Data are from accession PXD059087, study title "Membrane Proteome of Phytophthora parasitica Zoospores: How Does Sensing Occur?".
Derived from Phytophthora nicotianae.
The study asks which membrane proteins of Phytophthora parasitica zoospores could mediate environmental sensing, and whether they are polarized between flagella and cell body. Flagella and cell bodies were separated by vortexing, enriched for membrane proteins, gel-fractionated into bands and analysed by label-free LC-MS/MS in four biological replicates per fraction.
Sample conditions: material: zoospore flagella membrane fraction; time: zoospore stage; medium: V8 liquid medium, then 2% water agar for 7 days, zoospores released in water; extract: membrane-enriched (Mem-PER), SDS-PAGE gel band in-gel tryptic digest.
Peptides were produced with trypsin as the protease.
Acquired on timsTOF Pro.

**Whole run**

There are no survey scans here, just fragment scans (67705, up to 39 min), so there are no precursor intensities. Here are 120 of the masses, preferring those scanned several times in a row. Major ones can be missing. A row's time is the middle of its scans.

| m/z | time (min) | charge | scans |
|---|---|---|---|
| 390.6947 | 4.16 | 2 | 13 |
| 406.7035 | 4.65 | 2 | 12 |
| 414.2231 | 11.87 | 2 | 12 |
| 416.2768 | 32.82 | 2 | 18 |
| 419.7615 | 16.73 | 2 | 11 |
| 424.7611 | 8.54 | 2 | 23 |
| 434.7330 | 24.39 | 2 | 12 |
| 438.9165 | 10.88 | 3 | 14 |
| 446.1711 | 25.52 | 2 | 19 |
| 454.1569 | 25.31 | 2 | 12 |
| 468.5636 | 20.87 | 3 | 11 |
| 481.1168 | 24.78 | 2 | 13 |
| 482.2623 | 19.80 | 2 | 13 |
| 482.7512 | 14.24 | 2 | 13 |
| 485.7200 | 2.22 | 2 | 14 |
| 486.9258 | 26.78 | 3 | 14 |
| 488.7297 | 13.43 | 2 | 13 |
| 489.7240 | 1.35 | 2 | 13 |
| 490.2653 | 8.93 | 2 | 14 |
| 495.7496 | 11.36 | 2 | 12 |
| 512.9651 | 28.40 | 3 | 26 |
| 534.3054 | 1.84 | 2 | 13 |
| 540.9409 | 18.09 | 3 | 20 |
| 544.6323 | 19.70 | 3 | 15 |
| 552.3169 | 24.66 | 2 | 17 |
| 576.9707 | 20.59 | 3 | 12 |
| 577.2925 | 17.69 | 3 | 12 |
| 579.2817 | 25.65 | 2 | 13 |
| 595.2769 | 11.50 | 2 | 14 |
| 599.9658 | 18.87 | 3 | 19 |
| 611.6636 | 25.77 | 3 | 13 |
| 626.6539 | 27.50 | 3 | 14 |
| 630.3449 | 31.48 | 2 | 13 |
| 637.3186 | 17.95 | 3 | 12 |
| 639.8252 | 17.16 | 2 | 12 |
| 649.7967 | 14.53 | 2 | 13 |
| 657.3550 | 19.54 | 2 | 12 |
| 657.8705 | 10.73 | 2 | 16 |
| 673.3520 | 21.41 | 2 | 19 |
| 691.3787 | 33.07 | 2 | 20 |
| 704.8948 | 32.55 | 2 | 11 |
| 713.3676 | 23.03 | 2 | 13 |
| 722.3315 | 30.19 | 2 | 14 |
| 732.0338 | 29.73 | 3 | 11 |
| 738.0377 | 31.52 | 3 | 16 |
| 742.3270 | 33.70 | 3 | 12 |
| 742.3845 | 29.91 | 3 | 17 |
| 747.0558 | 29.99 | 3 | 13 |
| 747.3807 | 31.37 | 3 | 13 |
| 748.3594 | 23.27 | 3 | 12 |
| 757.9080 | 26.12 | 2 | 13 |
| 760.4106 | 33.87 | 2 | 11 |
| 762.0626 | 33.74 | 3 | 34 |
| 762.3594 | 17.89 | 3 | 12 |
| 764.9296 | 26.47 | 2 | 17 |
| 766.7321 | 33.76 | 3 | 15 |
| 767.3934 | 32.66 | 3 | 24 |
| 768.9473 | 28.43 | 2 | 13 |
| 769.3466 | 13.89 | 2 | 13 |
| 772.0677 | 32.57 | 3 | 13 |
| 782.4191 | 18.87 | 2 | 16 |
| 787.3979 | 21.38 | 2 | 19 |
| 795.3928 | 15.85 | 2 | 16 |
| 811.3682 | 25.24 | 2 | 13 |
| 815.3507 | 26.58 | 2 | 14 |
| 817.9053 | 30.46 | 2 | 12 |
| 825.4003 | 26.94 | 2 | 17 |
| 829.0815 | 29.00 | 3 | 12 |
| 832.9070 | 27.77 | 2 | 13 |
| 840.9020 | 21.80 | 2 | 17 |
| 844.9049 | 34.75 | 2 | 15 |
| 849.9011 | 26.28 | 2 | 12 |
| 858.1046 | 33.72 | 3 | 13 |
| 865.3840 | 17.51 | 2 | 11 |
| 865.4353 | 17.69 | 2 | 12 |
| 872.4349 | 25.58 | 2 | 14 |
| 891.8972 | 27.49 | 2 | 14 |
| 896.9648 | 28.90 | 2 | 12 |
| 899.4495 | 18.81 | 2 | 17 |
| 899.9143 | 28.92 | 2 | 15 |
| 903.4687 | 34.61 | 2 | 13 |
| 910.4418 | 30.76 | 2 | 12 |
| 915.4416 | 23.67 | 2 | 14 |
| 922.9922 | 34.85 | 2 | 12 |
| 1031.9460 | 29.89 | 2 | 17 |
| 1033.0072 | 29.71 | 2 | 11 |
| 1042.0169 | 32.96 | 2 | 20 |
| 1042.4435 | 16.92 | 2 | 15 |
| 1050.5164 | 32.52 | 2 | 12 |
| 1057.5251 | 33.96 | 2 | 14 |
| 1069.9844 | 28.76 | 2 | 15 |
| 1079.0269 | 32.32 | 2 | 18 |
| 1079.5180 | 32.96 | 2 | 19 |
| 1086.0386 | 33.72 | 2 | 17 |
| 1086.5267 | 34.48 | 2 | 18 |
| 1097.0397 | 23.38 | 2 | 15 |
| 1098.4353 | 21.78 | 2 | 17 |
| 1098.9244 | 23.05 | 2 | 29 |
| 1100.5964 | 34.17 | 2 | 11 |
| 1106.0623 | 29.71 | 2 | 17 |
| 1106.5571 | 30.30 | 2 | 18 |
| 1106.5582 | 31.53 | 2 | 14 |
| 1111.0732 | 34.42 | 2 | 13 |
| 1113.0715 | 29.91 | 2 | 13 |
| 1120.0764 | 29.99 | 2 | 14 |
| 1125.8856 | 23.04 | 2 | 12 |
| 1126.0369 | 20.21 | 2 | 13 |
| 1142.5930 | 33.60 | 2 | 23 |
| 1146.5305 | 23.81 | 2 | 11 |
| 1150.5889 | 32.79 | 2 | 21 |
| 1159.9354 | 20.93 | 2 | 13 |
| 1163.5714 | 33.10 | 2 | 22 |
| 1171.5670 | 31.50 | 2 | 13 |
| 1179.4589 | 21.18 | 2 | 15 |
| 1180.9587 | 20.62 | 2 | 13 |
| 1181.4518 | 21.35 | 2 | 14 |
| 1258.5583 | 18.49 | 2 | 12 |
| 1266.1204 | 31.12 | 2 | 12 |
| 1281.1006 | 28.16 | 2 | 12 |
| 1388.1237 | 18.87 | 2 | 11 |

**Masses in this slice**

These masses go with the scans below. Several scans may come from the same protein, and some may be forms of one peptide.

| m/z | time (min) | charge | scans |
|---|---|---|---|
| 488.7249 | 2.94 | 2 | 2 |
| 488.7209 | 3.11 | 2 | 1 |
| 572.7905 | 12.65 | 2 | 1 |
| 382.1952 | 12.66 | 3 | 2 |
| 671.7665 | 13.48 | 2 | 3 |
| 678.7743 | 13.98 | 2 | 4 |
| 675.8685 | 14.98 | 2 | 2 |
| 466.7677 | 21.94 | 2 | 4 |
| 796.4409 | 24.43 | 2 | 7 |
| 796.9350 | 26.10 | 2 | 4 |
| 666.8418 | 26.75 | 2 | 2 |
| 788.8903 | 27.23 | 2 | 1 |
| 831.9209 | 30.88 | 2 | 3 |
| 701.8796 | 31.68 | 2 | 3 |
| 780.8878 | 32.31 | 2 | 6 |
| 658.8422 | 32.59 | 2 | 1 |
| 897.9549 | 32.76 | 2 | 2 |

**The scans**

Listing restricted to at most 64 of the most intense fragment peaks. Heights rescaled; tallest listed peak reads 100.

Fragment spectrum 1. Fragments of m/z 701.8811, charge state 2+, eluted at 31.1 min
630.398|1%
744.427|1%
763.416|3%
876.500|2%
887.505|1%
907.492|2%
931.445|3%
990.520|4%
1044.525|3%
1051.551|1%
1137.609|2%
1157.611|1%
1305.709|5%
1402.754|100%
Matches:
- PPAFNLGAVTYPR (0.90)
Protein: Lipase (L915_09899, W2GS81)
Fragment annotation: 763.416: y7; 876.500: y8; 1137.609: y10; 1305.709: y12; 1402.754: prec

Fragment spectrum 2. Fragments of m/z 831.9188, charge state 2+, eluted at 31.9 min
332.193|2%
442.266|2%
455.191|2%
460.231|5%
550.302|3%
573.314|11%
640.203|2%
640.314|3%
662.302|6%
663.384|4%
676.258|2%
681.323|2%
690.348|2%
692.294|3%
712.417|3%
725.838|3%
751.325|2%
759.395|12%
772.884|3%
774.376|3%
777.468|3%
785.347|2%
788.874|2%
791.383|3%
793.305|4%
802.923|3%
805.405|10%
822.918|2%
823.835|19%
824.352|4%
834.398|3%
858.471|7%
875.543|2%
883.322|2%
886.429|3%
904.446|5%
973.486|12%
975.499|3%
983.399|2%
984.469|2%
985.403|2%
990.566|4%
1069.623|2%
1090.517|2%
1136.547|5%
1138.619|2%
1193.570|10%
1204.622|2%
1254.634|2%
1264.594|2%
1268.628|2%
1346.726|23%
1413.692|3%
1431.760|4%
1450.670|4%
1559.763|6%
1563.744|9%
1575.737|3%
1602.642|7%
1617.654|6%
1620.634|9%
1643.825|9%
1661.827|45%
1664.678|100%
Matches:
- VLADAGYDVWLGNNR (0.99)
Protein: Lipase (L915_09899, W2GS81)
Fragment annotation: 460.231: y4; 573.314: y5; 681.323: y12-H2O++; 690.348: b7; 725.838: y13++; 759.395: y6; 822.918: prec-H2O++; 858.471: y7; 886.429: b9-H2O; 904.446: b9; 973.486: y8; 1090.517: b10; 1136.547: y9; 1193.570: y10; 1264.594: y11; 1450.670: y13; 1563.744: y14

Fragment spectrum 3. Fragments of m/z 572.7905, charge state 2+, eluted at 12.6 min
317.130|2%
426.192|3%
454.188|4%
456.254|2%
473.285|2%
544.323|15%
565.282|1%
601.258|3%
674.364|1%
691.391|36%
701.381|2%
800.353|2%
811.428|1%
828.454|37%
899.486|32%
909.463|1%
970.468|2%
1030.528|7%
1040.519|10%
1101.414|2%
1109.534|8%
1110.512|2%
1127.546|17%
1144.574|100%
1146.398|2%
Matches:
- NMAHFAQGIR (0.99)
Protein: Lipase (L915_09899, W2GS81)
Fragment annotation: 317.130: b3; 426.192: a4; 454.188: b4; 456.254: y4-NH3; 473.285: y4; 544.323: y5; 601.258: b5; 674.364: y6-NH3; 691.391: y6; 800.353: b7; 811.428: y7-NH3; 828.454: y7; 899.486: y8; 970.468: b9; 1030.528: y9; 1144.574: prec

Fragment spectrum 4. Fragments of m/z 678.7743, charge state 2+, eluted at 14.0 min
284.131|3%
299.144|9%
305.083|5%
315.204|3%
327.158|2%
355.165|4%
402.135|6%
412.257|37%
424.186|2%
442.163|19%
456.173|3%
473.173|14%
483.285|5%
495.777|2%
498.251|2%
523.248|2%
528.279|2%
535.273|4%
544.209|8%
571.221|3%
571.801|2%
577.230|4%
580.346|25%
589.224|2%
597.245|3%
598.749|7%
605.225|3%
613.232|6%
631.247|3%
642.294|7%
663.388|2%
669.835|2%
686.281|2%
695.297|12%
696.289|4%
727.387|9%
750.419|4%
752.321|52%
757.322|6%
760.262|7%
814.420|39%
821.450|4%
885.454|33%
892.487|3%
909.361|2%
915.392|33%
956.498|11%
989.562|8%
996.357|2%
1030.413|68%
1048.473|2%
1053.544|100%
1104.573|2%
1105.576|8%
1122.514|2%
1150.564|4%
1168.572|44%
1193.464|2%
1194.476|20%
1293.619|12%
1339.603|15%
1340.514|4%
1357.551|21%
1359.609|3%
Matches:
- YYDYGC(+57.02)SC(+57.02)VR(+14.02) (0.85)
- none of these (0.15)
Protein: Lipase (L915_09899, W2GS81)
Fragment annotation: 299.144: a2; 442.163: b3; 535.273: y4; 577.230: a4; 597.245: y9++; 605.225: b4; 695.297: y5; 752.321: y6; 915.392: y7; 1030.413: y8; 1193.464: y9

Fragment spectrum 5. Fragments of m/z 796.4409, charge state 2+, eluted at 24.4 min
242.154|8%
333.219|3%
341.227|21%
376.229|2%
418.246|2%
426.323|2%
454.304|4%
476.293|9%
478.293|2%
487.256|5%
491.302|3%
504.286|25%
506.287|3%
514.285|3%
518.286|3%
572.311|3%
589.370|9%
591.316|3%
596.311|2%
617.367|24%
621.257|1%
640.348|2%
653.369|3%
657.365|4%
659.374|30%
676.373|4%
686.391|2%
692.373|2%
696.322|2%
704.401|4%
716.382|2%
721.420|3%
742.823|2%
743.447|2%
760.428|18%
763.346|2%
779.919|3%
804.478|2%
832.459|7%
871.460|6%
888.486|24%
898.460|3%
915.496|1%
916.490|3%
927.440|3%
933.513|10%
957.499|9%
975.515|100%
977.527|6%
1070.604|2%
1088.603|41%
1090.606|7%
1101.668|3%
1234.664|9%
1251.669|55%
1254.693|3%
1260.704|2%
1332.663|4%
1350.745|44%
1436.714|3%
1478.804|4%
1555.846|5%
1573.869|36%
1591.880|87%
Matches:
- LQVYISQTPAGTSVK (0.99)
Protein: Lipase (L915_09899, W2GS81)
Fragment annotation: 242.154: b2; 333.219: y3; 341.227: b3; 376.229: int(VYI); 476.293: a4; 487.256: b4-NH3; 504.286: b4; 617.367: b5; 659.374: y7; 686.391: b6-H2O; 704.401: b6; 760.428: y8; 832.459: b7; 871.460: y9-NH3; 888.486: y9; 915.496: b8-H2O; 916.490: b8-NH3; 933.513: b8; 957.499: y10-H2O; 975.515: y10; 1070.604: y11-H2O; 1088.603: y11; 1234.664: y12-NH3; 1251.669: y12; 1350.745: y13; 1478.804: y14; 1591.880: prec

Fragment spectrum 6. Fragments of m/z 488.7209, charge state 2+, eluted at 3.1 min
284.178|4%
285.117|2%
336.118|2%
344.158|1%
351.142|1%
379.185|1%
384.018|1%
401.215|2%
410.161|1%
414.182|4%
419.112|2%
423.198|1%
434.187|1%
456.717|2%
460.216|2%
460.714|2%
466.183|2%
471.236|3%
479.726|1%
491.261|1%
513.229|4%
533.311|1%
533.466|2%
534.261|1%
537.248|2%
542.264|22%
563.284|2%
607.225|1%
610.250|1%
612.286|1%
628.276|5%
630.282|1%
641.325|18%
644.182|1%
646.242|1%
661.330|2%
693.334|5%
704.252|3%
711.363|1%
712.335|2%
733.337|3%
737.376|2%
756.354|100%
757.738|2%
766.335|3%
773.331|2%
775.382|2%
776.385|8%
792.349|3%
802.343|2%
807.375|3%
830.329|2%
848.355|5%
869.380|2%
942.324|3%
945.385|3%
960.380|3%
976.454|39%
Matches:
- GYDVEEHK (0.95)
Protein: Lipase (L915_09899, W2GS81)
Fragment annotation: 336.118: b3; 460.216: y7++; 479.726: prec-H2O++; 542.264: y4; 641.325: y5; 756.354: y6; 802.343: a7; 830.329: b7

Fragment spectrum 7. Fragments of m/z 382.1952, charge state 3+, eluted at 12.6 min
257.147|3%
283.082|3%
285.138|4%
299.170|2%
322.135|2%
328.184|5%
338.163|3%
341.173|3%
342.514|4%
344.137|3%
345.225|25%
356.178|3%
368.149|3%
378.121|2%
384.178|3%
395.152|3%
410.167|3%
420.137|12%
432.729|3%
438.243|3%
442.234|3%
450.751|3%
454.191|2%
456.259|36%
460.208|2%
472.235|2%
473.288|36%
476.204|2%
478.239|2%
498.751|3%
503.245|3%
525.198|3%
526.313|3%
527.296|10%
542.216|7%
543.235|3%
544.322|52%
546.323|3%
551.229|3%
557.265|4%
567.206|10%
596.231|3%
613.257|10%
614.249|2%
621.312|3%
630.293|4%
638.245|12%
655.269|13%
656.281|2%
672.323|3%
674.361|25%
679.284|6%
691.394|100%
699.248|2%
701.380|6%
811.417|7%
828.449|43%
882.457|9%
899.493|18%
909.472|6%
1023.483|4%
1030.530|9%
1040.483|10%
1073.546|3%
Same neutral mass as scan 3, in a different charge state and at about the same time. The peaks in common include that scan's b4, y4, y5, y6, y7, y8 and y9.
Matches:
- NMAHFAQGIR (0.99)
Protein: Lipase (L915_09899, W2GS81)
Fragment annotation: 285.138: int(HF); 345.225: y3; 454.191: b4; 456.259: y4-NH3; 473.288: y4; 527.296: y5-NH3; 544.322: y5; 655.269: b6-NH3; 674.361: y6-NH3; 691.394: y6; 811.417: y7-NH3; 828.449: y7; 882.457: y8-NH3; 899.493: y8; 1030.530: y9

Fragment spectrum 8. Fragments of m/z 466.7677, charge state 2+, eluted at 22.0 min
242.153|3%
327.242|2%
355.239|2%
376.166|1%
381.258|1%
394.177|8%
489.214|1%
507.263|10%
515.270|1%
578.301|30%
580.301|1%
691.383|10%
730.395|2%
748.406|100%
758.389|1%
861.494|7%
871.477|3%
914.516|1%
Matches:
- ALGLALC(+57.02)SK (0.99)
Protein: Lipase (L915_09899, W2GS81)
Fragment annotation: 242.153: b3; 327.242: a4; 355.239: b4; 376.166: y3-H2O; 394.177: y3; 507.263: y4; 578.301: y5; 691.383: y6; 730.395: y7-H2O; 748.406: y7; 861.494: y8

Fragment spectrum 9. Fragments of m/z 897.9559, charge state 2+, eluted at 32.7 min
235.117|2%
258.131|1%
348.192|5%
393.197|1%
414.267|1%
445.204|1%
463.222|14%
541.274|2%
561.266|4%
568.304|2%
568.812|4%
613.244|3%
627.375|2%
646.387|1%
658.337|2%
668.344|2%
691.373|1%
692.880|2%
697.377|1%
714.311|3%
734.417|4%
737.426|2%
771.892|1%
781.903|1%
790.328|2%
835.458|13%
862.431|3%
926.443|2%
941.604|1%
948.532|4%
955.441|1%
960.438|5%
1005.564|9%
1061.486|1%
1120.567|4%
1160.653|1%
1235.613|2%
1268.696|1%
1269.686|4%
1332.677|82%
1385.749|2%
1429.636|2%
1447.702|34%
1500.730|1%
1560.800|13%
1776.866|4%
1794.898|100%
Matches:
- AYIDPDDGLTVM(+15.99)EIVK (0.99)
Protein: Lipase (L915_09899, W2GS81)
Fragment annotation: 348.192: b3; 445.204: b4-H2O; 463.222: b4; 658.337: y12-NH3++; 734.417: y6; 771.892: y14-H2O++; 790.328: b7; 835.458: y7; 862.431: y15++; 948.532: y8; 960.438: b9; 1005.564: y9; 1061.486: b10; 1235.613: y11; 1332.677: y12; 1447.702: y13; 1560.800: y14; 1794.898: prec

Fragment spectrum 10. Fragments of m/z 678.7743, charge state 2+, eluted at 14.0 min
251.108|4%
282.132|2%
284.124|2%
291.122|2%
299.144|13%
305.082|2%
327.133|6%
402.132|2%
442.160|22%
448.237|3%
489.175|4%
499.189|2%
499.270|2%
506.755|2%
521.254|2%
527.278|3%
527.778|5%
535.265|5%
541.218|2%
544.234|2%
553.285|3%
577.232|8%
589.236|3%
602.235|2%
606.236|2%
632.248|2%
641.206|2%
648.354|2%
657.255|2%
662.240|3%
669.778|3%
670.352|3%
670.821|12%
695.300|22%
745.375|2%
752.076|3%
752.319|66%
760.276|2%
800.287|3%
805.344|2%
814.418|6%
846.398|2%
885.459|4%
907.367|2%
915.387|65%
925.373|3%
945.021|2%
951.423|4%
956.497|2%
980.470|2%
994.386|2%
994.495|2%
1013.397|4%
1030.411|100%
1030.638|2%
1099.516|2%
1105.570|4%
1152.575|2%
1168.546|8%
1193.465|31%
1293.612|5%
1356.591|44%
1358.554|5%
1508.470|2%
Same precursor as scan 4 and at about the same time. The peaks in common include scan 4's b3, y4, y5, y6, y7, y8 and y9.
Matches:
- YYDYGC(+57.02)SC(+57.02)VR(+14.02) (0.90)
Protein: Lipase (L915_09899, W2GS81)
Fragment annotation: 299.144: a2; 327.133: b2; 442.160: b3; 448.237: y3; 535.265: y4; 662.240: b5; 669.778: prec-H2O++; 695.300: y5; 752.319: y6; 915.387: y7; 1013.397: y8-NH3; 1030.411: y8; 1193.465: y9

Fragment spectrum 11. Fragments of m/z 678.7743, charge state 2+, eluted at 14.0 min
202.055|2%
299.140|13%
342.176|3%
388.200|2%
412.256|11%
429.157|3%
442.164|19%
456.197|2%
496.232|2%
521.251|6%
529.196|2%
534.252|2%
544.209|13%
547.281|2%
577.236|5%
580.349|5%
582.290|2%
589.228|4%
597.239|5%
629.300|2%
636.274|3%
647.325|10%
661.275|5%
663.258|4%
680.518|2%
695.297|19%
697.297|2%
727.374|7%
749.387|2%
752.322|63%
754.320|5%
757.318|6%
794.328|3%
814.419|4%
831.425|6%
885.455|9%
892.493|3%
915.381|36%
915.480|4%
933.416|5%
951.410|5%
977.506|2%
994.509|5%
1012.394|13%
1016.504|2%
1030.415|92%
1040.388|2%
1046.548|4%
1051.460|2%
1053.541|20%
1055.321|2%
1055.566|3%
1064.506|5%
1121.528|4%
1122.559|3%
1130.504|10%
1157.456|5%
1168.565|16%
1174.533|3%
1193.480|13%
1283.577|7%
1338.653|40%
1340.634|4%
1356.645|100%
Same precursor as scan 4 and at about the same time. A modification may sit on another residue here, which would move the fragments between the two sites. The peaks in common include scan 4's b3, y5, y6, y7, y8, y9 and y9++.
Matches:
- YYDYGC(+71.04)SC(+57.02)VR (0.90)
Protein: Lipase (L915_09899, W2GS81)
Fragment annotation: 299.140: a2; 442.164: b3; 521.251: y4; 597.239: y9++; 695.297: y5; 752.322: y6; 915.381: y7; 1012.394: y8-H2O; 1030.415: y8; 1193.480: y9

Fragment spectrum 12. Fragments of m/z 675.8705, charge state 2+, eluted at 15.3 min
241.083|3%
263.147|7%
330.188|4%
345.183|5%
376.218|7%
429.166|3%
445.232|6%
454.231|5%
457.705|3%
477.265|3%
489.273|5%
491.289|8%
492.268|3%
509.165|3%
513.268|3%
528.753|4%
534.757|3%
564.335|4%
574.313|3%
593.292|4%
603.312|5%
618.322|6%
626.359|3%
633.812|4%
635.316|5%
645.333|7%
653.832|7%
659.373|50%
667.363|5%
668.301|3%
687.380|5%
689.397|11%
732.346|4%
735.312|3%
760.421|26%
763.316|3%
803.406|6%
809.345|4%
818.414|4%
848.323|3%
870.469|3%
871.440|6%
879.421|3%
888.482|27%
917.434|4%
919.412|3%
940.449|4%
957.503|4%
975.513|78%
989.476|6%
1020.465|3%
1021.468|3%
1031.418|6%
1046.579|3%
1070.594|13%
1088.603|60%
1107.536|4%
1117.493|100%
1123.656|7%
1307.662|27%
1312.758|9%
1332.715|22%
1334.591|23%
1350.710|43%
Relative to scan 5, the neutral mass is about 241.14 Da lighter. The peaks in common include scan 5's y7, y8, y9, y10 and y11. Moved by the same mass: scan 5's b5 to 376.218 (b3 here).
Matches:
- VYISQTPAGTSVK (0.99)
Protein: Lipase (L915_09899, W2GS81)
Fragment annotation: 330.188: y7++; 376.218: b3; 491.289: y5; 513.268: int(PAGTSV); 659.373: y7; 667.363: prec-NH3++; 760.421: y8; 870.469: y9-H2O; 871.440: y9-NH3; 888.482: y9; 957.503: y10-H2O; 975.513: y10; 1070.594: y11-H2O; 1088.603: y11

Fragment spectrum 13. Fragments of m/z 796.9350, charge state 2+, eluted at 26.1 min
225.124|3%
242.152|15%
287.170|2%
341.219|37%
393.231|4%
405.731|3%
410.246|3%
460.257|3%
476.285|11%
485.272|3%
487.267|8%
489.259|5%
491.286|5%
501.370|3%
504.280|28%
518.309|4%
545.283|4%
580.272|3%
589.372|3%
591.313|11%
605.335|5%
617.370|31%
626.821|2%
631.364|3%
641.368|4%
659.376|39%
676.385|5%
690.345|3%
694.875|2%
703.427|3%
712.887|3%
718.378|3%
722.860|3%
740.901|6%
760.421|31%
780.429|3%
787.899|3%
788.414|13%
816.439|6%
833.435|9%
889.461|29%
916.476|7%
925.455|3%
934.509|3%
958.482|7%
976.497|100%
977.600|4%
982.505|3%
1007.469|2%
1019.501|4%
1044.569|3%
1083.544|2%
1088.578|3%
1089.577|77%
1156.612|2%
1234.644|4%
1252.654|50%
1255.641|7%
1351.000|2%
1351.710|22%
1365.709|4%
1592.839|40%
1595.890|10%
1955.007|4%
Compared with scan 5, this peptide measures about 0.99 Da heavier. Recurring here: scan 5's b2, b3, b4, b5, y7 and y8. Shifted by that mass: that scan's b7 to 833.435, y9 to 889.461, y10 to 976.497, y11 to 1089.577, y12 to 1252.654.
Matches:
- LQVYISQ(+0.98)TPAGTSVK (0.99)
Protein: Lipase (L915_09899, W2GS81)
Fragment annotation: 225.124: b2-NH3; 242.152: b2; 341.219: b3; 476.285: a4; 491.286: y5; 504.280: b4; 545.283: y11++; 589.372: a5; 617.370: b5; 626.821: y12++; 641.368: y7-H2O; 659.376: y7; 760.421: y8; 788.414: prec-NH3++; 833.435: b7; 889.461: y9; 916.476: b8-H2O; 958.482: y10-H2O; 976.497: y10; 1089.577: y11; 1234.644: y12-H2O; 1252.654: y12; 1351.710: y13

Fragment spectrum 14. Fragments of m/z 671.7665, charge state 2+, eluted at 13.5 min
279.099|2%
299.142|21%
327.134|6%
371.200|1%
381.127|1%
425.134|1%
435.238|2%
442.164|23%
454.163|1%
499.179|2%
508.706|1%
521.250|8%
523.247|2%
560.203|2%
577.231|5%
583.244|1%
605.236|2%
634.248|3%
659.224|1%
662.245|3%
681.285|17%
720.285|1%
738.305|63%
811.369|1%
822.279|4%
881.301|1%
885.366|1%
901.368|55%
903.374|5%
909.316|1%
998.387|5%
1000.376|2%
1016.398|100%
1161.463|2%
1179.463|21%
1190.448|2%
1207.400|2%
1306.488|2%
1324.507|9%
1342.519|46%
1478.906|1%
Against scan 4, this peptide measures about 14.02 Da lighter. Recurring here: that scan's b3 and b4. Shifted by that mass: that scan's y4 to 521.250, y5 to 681.285, y6 to 738.305, y7 to 901.368, y8 to 1016.398.
Matches:
- YYDYGC(+57.02)SC(+57.02)VR (0.99)
Protein: Lipase (L915_09899, W2GS81)
Fragment annotation: 279.099: int(YD); 299.142: a2; 327.134: b2; 381.127: int(YGC(+57.02)); 442.164: b3; 508.706: y8++; 521.250: y4; 577.231: a4; 605.236: b4; 662.245: b5; 681.285: y5; 720.285: y6-H2O; 738.305: y6; 822.279: b6; 901.368: y7; 909.316: b7; 998.387: y8-H2O; 1016.398: y8; 1161.463: y9-H2O; 1179.463: y9; 1342.519: prec

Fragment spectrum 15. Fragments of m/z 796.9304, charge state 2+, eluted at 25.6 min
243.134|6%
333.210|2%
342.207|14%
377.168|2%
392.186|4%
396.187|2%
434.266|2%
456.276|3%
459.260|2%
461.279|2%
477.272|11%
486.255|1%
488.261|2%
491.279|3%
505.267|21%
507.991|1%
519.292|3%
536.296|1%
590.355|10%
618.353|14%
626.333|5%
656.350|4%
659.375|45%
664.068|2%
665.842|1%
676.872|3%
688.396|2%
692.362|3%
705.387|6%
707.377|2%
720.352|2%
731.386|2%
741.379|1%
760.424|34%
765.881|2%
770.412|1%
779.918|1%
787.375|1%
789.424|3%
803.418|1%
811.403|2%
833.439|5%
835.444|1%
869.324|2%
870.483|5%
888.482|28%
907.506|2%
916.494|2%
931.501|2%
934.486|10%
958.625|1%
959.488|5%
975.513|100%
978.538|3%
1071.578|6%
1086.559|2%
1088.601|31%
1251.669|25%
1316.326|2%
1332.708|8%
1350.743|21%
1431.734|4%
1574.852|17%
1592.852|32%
Same precursor as scan 13. A modification may sit on another residue here, which would move the fragments between the two sites. Recurring here: that scan's b7, y5, y7 and y8.
Matches:
- LQ(+0.98)VYISQTPAGTSVK (0.95)
Protein: Lipase (L915_09899, W2GS81)
Fragment annotation: 243.134: b2; 333.210: y3; 342.207: b3; 392.186: int(Q(+0.98)VY); 434.266: y4; 477.272: a4; 488.261: y10++; 491.279: y5; 505.267: b4; 536.296: y11-NH3++; 590.355: a5; 618.353: b5; 626.333: y12++; 659.375: y7; 705.387: b6; 731.386: y14-H2O++; 760.424: y8; 833.439: b7; 870.483: y9-H2O; 888.482: y9; 916.494: b8-H2O; 934.486: b8; 975.513: y10; 1071.578: y11-NH3; 1088.601: y11; 1251.669: y12; 1332.708: y13-H2O; 1350.743: y13; 1592.852: prec

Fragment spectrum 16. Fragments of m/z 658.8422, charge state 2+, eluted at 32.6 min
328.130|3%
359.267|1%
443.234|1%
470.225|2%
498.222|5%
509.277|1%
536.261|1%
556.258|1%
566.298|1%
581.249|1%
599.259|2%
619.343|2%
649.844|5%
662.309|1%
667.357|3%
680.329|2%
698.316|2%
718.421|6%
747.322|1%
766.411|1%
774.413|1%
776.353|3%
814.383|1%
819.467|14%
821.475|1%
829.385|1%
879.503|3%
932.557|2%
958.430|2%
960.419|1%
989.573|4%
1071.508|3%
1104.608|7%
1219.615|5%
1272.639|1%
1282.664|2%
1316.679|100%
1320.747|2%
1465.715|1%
Matches:
- PDDGLTVMEIVK (0.99)
Protein: Lipase (L915_09899, W2GS81)
Fragment annotation: 359.267: y3; 470.225: a5; 498.222: b5; 581.249: b6-H2O; 599.259: b6; 619.343: y5; 649.844: prec-H2O++; 680.329: b7-H2O; 718.421: y6; 819.467: y7; 829.385: b8; 932.557: y8; 958.430: b9; 989.573: y9; 1071.508: b10; 1104.608: y10; 1219.615: y11; 1316.679: prec

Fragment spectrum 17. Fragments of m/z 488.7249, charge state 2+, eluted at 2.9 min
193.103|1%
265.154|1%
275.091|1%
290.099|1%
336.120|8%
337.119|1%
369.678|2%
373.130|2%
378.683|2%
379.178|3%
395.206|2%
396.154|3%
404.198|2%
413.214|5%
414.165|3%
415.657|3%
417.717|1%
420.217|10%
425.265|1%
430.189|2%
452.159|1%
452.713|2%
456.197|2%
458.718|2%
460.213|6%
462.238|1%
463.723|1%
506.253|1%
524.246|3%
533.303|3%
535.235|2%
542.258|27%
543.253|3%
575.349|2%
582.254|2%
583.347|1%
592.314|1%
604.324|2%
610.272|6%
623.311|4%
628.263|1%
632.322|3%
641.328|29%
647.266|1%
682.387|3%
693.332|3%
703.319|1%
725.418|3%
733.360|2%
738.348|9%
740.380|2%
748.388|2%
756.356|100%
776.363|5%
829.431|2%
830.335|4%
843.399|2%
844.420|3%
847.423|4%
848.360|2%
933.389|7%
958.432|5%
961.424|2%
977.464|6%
The same precursor as scan 6 and at about the same time. The peaks in common include that scan's b3, b7, y4, y5, y6 and y7++.
Matches:
- GYDVEEHK (0.99)
Protein: Lipase (L915_09899, W2GS81)
Fragment annotation: 336.120: b3; 369.678: y6-H2O++; 378.683: y6++; 395.206: y3-H2O; 396.154: int(EEH); 413.214: y3; 460.213: y7++; 524.246: y4-H2O; 542.258: y4; 623.311: y5-H2O; 641.328: y5; 738.348: y6-H2O; 756.356: y6; 830.335: b7

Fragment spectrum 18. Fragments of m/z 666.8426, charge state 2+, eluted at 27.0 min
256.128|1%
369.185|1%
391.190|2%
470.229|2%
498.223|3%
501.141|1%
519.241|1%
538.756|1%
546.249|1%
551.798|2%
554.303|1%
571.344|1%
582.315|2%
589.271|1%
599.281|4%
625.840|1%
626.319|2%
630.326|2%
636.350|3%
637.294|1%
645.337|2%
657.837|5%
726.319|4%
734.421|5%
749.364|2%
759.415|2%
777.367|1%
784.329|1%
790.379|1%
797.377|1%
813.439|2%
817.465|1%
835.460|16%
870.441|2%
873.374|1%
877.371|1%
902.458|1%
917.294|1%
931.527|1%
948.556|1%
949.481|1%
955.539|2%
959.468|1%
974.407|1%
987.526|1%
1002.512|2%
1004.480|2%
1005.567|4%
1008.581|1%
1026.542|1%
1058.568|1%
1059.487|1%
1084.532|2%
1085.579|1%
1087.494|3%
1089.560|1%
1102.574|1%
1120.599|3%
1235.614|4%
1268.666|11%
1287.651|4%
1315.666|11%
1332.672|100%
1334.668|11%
Compared with scan 16, this peptide measures about 16.00 Da heavier. Recurring here: scan 16's b5. Moved by the same mass: that scan's b10 to 1087.494, y6 to 734.421, y7 to 835.460, y8 to 948.556, y9 to 1005.567.
Matches:
- PDDGLTVM(+15.99)EIVK (0.99)
Protein: Lipase (L915_09899, W2GS81)
Fragment annotation: 470.229: a5; 498.223: b5; 551.798: y10-H2O++; 571.344: y5-CH4SO; 657.837: prec-H2O++; 734.421: y6; 817.465: y7-H2O; 835.460: y7; 931.527: y8-NH3; 948.556: y8; 974.407: b9; 1005.567: y9; 1087.494: b10; 1102.574: y10-H2O; 1120.599: y10; 1235.614: y11; 1332.672: prec

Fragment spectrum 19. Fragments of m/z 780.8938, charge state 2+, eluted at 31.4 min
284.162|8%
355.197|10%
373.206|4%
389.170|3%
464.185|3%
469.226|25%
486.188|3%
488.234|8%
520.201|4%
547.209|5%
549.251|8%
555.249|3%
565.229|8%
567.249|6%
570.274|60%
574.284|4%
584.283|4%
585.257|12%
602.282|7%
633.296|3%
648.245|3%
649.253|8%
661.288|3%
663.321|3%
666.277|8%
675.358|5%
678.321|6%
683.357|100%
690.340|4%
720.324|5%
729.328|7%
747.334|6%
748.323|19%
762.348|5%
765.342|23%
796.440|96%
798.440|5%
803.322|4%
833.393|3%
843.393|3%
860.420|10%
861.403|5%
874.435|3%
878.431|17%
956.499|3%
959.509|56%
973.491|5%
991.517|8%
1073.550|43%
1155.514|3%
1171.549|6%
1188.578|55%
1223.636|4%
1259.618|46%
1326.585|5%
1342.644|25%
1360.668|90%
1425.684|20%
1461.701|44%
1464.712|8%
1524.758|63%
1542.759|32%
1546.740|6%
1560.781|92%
Matches:
- VTTADNYILTMYR (0.99)
Protein: Lipase (L915_09899, W2GS81)
Fragment annotation: 284.162: b3-H2O; 355.197: b4-H2O; 373.206: b4; 389.170: int(TTAD); 469.226: y3; 488.234: b5; 570.274: y4; 574.284: a6; 585.257: b6-NH3; 602.282: b6; 683.357: y5; 747.334: b7-H2O; 748.323: b7-NH3; 765.342: b7; 796.440: y6; 860.420: b8-H2O; 861.403: b8-NH3; 878.431: b8; 959.509: y7; 991.517: b9; 1073.550: y8; 1171.549: y9-NH3; 1188.578: y9; 1259.618: y10; 1342.644: y11-H2O; 1360.668: y11; 1461.701: y12; 1560.781: prec

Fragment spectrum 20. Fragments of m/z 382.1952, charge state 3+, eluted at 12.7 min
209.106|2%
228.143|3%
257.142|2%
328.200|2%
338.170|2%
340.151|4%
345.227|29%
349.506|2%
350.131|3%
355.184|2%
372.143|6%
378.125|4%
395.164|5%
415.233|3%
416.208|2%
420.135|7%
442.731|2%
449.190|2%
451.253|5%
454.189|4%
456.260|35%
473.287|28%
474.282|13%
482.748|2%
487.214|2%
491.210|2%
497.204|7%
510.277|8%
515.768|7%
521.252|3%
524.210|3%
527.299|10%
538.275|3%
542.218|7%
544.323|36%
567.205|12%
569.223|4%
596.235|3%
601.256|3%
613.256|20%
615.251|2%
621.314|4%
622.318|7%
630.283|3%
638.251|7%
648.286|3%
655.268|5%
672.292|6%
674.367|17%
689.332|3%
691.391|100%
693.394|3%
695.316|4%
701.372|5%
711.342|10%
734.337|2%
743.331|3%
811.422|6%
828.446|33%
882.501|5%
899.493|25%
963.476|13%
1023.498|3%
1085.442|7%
The same precursor as scan 7 and at about the same time. Recurring here: that scan's b4, y3, y4, y5, y6, y7 and y8.
Matches:
- NMAHFAQGIR (0.99)
Protein: Lipase (L915_09899, W2GS81)
Fragment annotation: 209.106: int(AH); 328.200: y3-NH3; 345.227: y3; 454.189: b4; 456.260: y4-NH3; 473.287: y4; 487.214: int(MAHF); 515.768: y9++; 527.299: y5-NH3; 544.323: y5; 601.256: b5; 655.268: b6-NH3; 672.292: b6; 674.367: y6-NH3; 691.391: y6; 811.422: y7-NH3; 828.446: y7; 899.493: y8

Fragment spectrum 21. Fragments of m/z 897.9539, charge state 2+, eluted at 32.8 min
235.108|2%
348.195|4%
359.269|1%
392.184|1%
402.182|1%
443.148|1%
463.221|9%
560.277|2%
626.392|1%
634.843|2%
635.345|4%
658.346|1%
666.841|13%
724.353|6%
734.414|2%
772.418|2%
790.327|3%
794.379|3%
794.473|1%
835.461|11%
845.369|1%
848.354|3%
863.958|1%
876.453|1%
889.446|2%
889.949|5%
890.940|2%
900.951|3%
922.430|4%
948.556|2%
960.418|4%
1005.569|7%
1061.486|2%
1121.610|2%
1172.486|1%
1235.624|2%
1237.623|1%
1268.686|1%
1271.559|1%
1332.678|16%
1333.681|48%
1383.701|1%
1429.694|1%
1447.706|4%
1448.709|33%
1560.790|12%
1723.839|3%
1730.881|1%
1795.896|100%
Same precursor as scan 9 and at about the same time. Shared peaks include that scan's b10, y6, y7, y9, y11, y12, y13 and y14.
Matches:
- AYIDPDDGLTVM(+15.99)EIVK (0.99)
Protein: Lipase (L915_09899, W2GS81)
Fragment annotation: 235.108: b2; 348.195: b3; 359.269: y3; 392.184: int(YID); 463.221: b4; 560.277: b5; 634.843: y12-CH4SO++; 635.345: y5; 666.841: y12++; 724.353: y13++; 734.414: y6; 790.327: b7; 835.461: y7; 889.446: prec-NH3++; 948.556: y8; 1005.569: y9; 1061.486: b10; 1235.624: y11; 1268.686: y12-CH4SO; 1332.678: y12; 1383.701: y13-CH4SO; 1429.694: y13-H2O; 1447.706: y13; 1560.790: y14; 1723.839: y15

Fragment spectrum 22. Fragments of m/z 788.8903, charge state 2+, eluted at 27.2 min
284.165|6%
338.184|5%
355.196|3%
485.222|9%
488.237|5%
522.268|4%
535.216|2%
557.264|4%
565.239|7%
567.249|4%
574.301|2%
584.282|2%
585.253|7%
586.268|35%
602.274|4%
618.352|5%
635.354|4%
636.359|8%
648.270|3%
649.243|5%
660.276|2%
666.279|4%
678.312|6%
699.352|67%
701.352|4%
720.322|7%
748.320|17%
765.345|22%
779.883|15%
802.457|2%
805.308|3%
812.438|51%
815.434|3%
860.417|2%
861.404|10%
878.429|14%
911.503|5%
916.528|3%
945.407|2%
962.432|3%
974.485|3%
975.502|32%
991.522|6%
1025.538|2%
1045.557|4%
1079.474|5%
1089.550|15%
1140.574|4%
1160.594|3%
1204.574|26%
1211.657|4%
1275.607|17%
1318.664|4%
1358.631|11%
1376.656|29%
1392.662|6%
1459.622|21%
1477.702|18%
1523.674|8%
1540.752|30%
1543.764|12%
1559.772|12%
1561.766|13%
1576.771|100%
Compared with scan 19, this peptide measures about 15.99 Da heavier. Recurring here: that scan's b5, b7, b8 and b9. Moved by the same mass: scan 19's y3 to 485.222, y4 to 586.268, y5 to 699.352, y6 to 812.438, y7 to 975.502.
Matches:
- VTTADNYILTM(+15.99)YR (0.99)
Protein: Lipase (L915_09899, W2GS81)
Fragment annotation: 284.165: b3-H2O; 338.184: y2; 355.196: b4-H2O; 485.222: y3; 488.237: b5; 522.268: y4-CH4SO; 585.253: b6-NH3; 586.268: y4; 635.354: y5-CH4SO; 699.352: y5; 748.320: b7-NH3; 765.345: b7; 779.883: prec-H2O++; 812.438: y6; 860.417: b8-H2O; 861.404: b8-NH3; 878.429: b8; 911.503: y7-CH4SO; 974.485: b9-NH3; 975.502: y7; 991.522: b9; 1089.550: y8; 1140.574: y9-CH4SO; 1204.574: y9; 1275.607: y10; 1376.656: y11; 1477.702: y12; 1576.771: prec

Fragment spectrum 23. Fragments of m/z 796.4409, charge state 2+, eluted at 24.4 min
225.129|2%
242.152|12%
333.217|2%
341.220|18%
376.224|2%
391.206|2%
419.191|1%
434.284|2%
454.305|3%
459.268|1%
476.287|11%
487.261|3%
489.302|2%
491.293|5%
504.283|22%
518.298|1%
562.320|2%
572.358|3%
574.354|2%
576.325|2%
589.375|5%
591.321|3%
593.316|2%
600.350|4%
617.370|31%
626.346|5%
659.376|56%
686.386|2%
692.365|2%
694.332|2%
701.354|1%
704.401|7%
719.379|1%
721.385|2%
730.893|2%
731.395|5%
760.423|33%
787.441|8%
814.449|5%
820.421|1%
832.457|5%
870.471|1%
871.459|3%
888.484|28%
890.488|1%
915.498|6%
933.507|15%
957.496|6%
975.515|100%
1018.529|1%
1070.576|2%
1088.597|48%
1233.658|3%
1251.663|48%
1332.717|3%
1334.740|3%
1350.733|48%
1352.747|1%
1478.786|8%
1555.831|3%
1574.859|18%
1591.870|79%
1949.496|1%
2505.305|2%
Same precursor as scan 5 and at about the same time. The peaks in common include scan 5's y7, y8, y9, y10, y11, y12, y13 and y14.
Matches:
- LQVYISQTPAGTSVK (0.99)
Protein: Lipase (L915_09899, W2GS81)
Fragment annotation: 242.152: b2; 333.217: y3; 341.220: b3; 376.224: int(VYI); 476.287: a4; 487.261: b4-NH3; 504.283: b4; 562.320: y6; 589.375: a5; 617.370: b5; 659.376: y7; 686.386: b6-H2O; 704.401: b6; 730.893: y14-H2O++; 760.423: y8; 787.441: prec-H2O++; 814.449: b7-H2O; 832.457: b7; 870.471: y9-H2O; 871.459: y9-NH3; 888.484: y9; 915.498: b8-H2O; 933.507: b8; 957.496: y10-H2O; 975.515: y10; 1088.597: y11; 1233.658: y12-H2O; 1251.663: y12; 1332.717: y13-H2O; 1350.733: y13; 1478.786: y14; 1591.870: prec

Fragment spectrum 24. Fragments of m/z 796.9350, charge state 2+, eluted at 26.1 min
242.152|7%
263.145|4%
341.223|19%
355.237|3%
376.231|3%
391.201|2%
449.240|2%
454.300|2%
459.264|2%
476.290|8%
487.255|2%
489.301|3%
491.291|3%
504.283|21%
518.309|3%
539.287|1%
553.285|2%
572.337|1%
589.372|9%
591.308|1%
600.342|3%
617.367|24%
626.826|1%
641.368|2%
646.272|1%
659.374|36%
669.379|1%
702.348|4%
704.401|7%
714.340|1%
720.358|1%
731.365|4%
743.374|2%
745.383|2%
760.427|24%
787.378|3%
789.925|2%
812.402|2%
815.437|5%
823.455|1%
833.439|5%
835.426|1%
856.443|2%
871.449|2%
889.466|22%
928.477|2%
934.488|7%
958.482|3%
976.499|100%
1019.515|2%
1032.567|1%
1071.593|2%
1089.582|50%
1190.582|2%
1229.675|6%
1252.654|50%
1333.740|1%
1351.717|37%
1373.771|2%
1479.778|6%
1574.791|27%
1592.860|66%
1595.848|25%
Same precursor as scan 13 and at about the same time. The peaks in common include that scan's y7, y8, y9, y10, y11, y12, y12++ and y13.
Matches:
- LQVYISQ(+0.98)TPAGTSVK (0.99)
Protein: Lipase (L915_09899, W2GS81)
Fragment annotation: 242.152: b2; 341.223: b3; 391.201: int(QVY); 476.290: a4; 487.255: b4-NH3; 491.291: y5; 504.283: b4; 589.372: a5; 600.342: b5-NH3; 617.367: b5; 626.826: y12++; 641.368: y7-H2O; 659.374: y7; 704.401: b6; 760.427: y8; 815.437: b7-H2O; 833.439: b7; 871.449: y9-H2O; 889.466: y9; 934.488: b8; 958.482: y10-H2O; 976.499: y10; 1089.582: y11; 1252.654: y12; 1351.717: y13; 1479.778: y14; 1592.860: prec

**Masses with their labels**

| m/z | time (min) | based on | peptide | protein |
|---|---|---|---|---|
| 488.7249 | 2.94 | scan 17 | GYDVEEHK | Lipase (W2GS81) |
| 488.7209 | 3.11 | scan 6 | GYDVEEHK | Lipase (W2GS81) |
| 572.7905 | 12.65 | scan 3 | NMAHFAQGIR | Lipase (W2GS81) |
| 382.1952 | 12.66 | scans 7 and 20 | NMAHFAQGIR | Lipase (W2GS81) |
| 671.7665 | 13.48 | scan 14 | YYDYGC(+57.02)SC(+57.02)VR | Lipase (W2GS81) |
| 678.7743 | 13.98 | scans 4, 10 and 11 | YYDYGC(+71.04)SC(+57.02)VR | Lipase (W2GS81) |
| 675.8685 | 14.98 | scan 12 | VYISQTPAGTSVK | Lipase (W2GS81) |
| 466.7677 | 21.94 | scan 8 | ALGLALC(+57.02)SK | Lipase (W2GS81) |
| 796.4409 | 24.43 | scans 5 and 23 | LQVYISQTPAGTSVK | Lipase (W2GS81) |
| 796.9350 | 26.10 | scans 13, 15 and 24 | LQVYISQ(+0.98)TPAGTSVK | Lipase (W2GS81) |
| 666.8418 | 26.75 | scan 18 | PDDGLTVM(+15.99)EIVK | Lipase (W2GS81) |
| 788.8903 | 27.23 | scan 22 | VTTADNYILTM(+15.99)YR | Lipase (W2GS81) |
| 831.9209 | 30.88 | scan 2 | VLADAGYDVWLGNNR | Lipase (W2GS81) |
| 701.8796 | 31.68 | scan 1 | PPAFNLGAVTYPR | Lipase (W2GS81) |
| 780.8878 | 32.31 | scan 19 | VTTADNYILTMYR | Lipase (W2GS81) |
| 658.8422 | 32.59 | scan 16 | PDDGLTVMEIVK | Lipase (W2GS81) |
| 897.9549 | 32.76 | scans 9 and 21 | AYIDPDDGLTVM(+15.99)EIVK | Lipase (W2GS81) |

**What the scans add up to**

- Scans 1, 2, 3, 4, 5, 6, 7, 8, 9, 10, 11, 12, 13, 14, 15, 16, 17, 18, 19, 20, 21, 22, 23 and 24: 11 peptides of Lipase (L915_09899, W2GS81). These scans cover residues 31-46, 49-69, 115-129, 284-308, 314-332 and 346-358 of its 426 residues.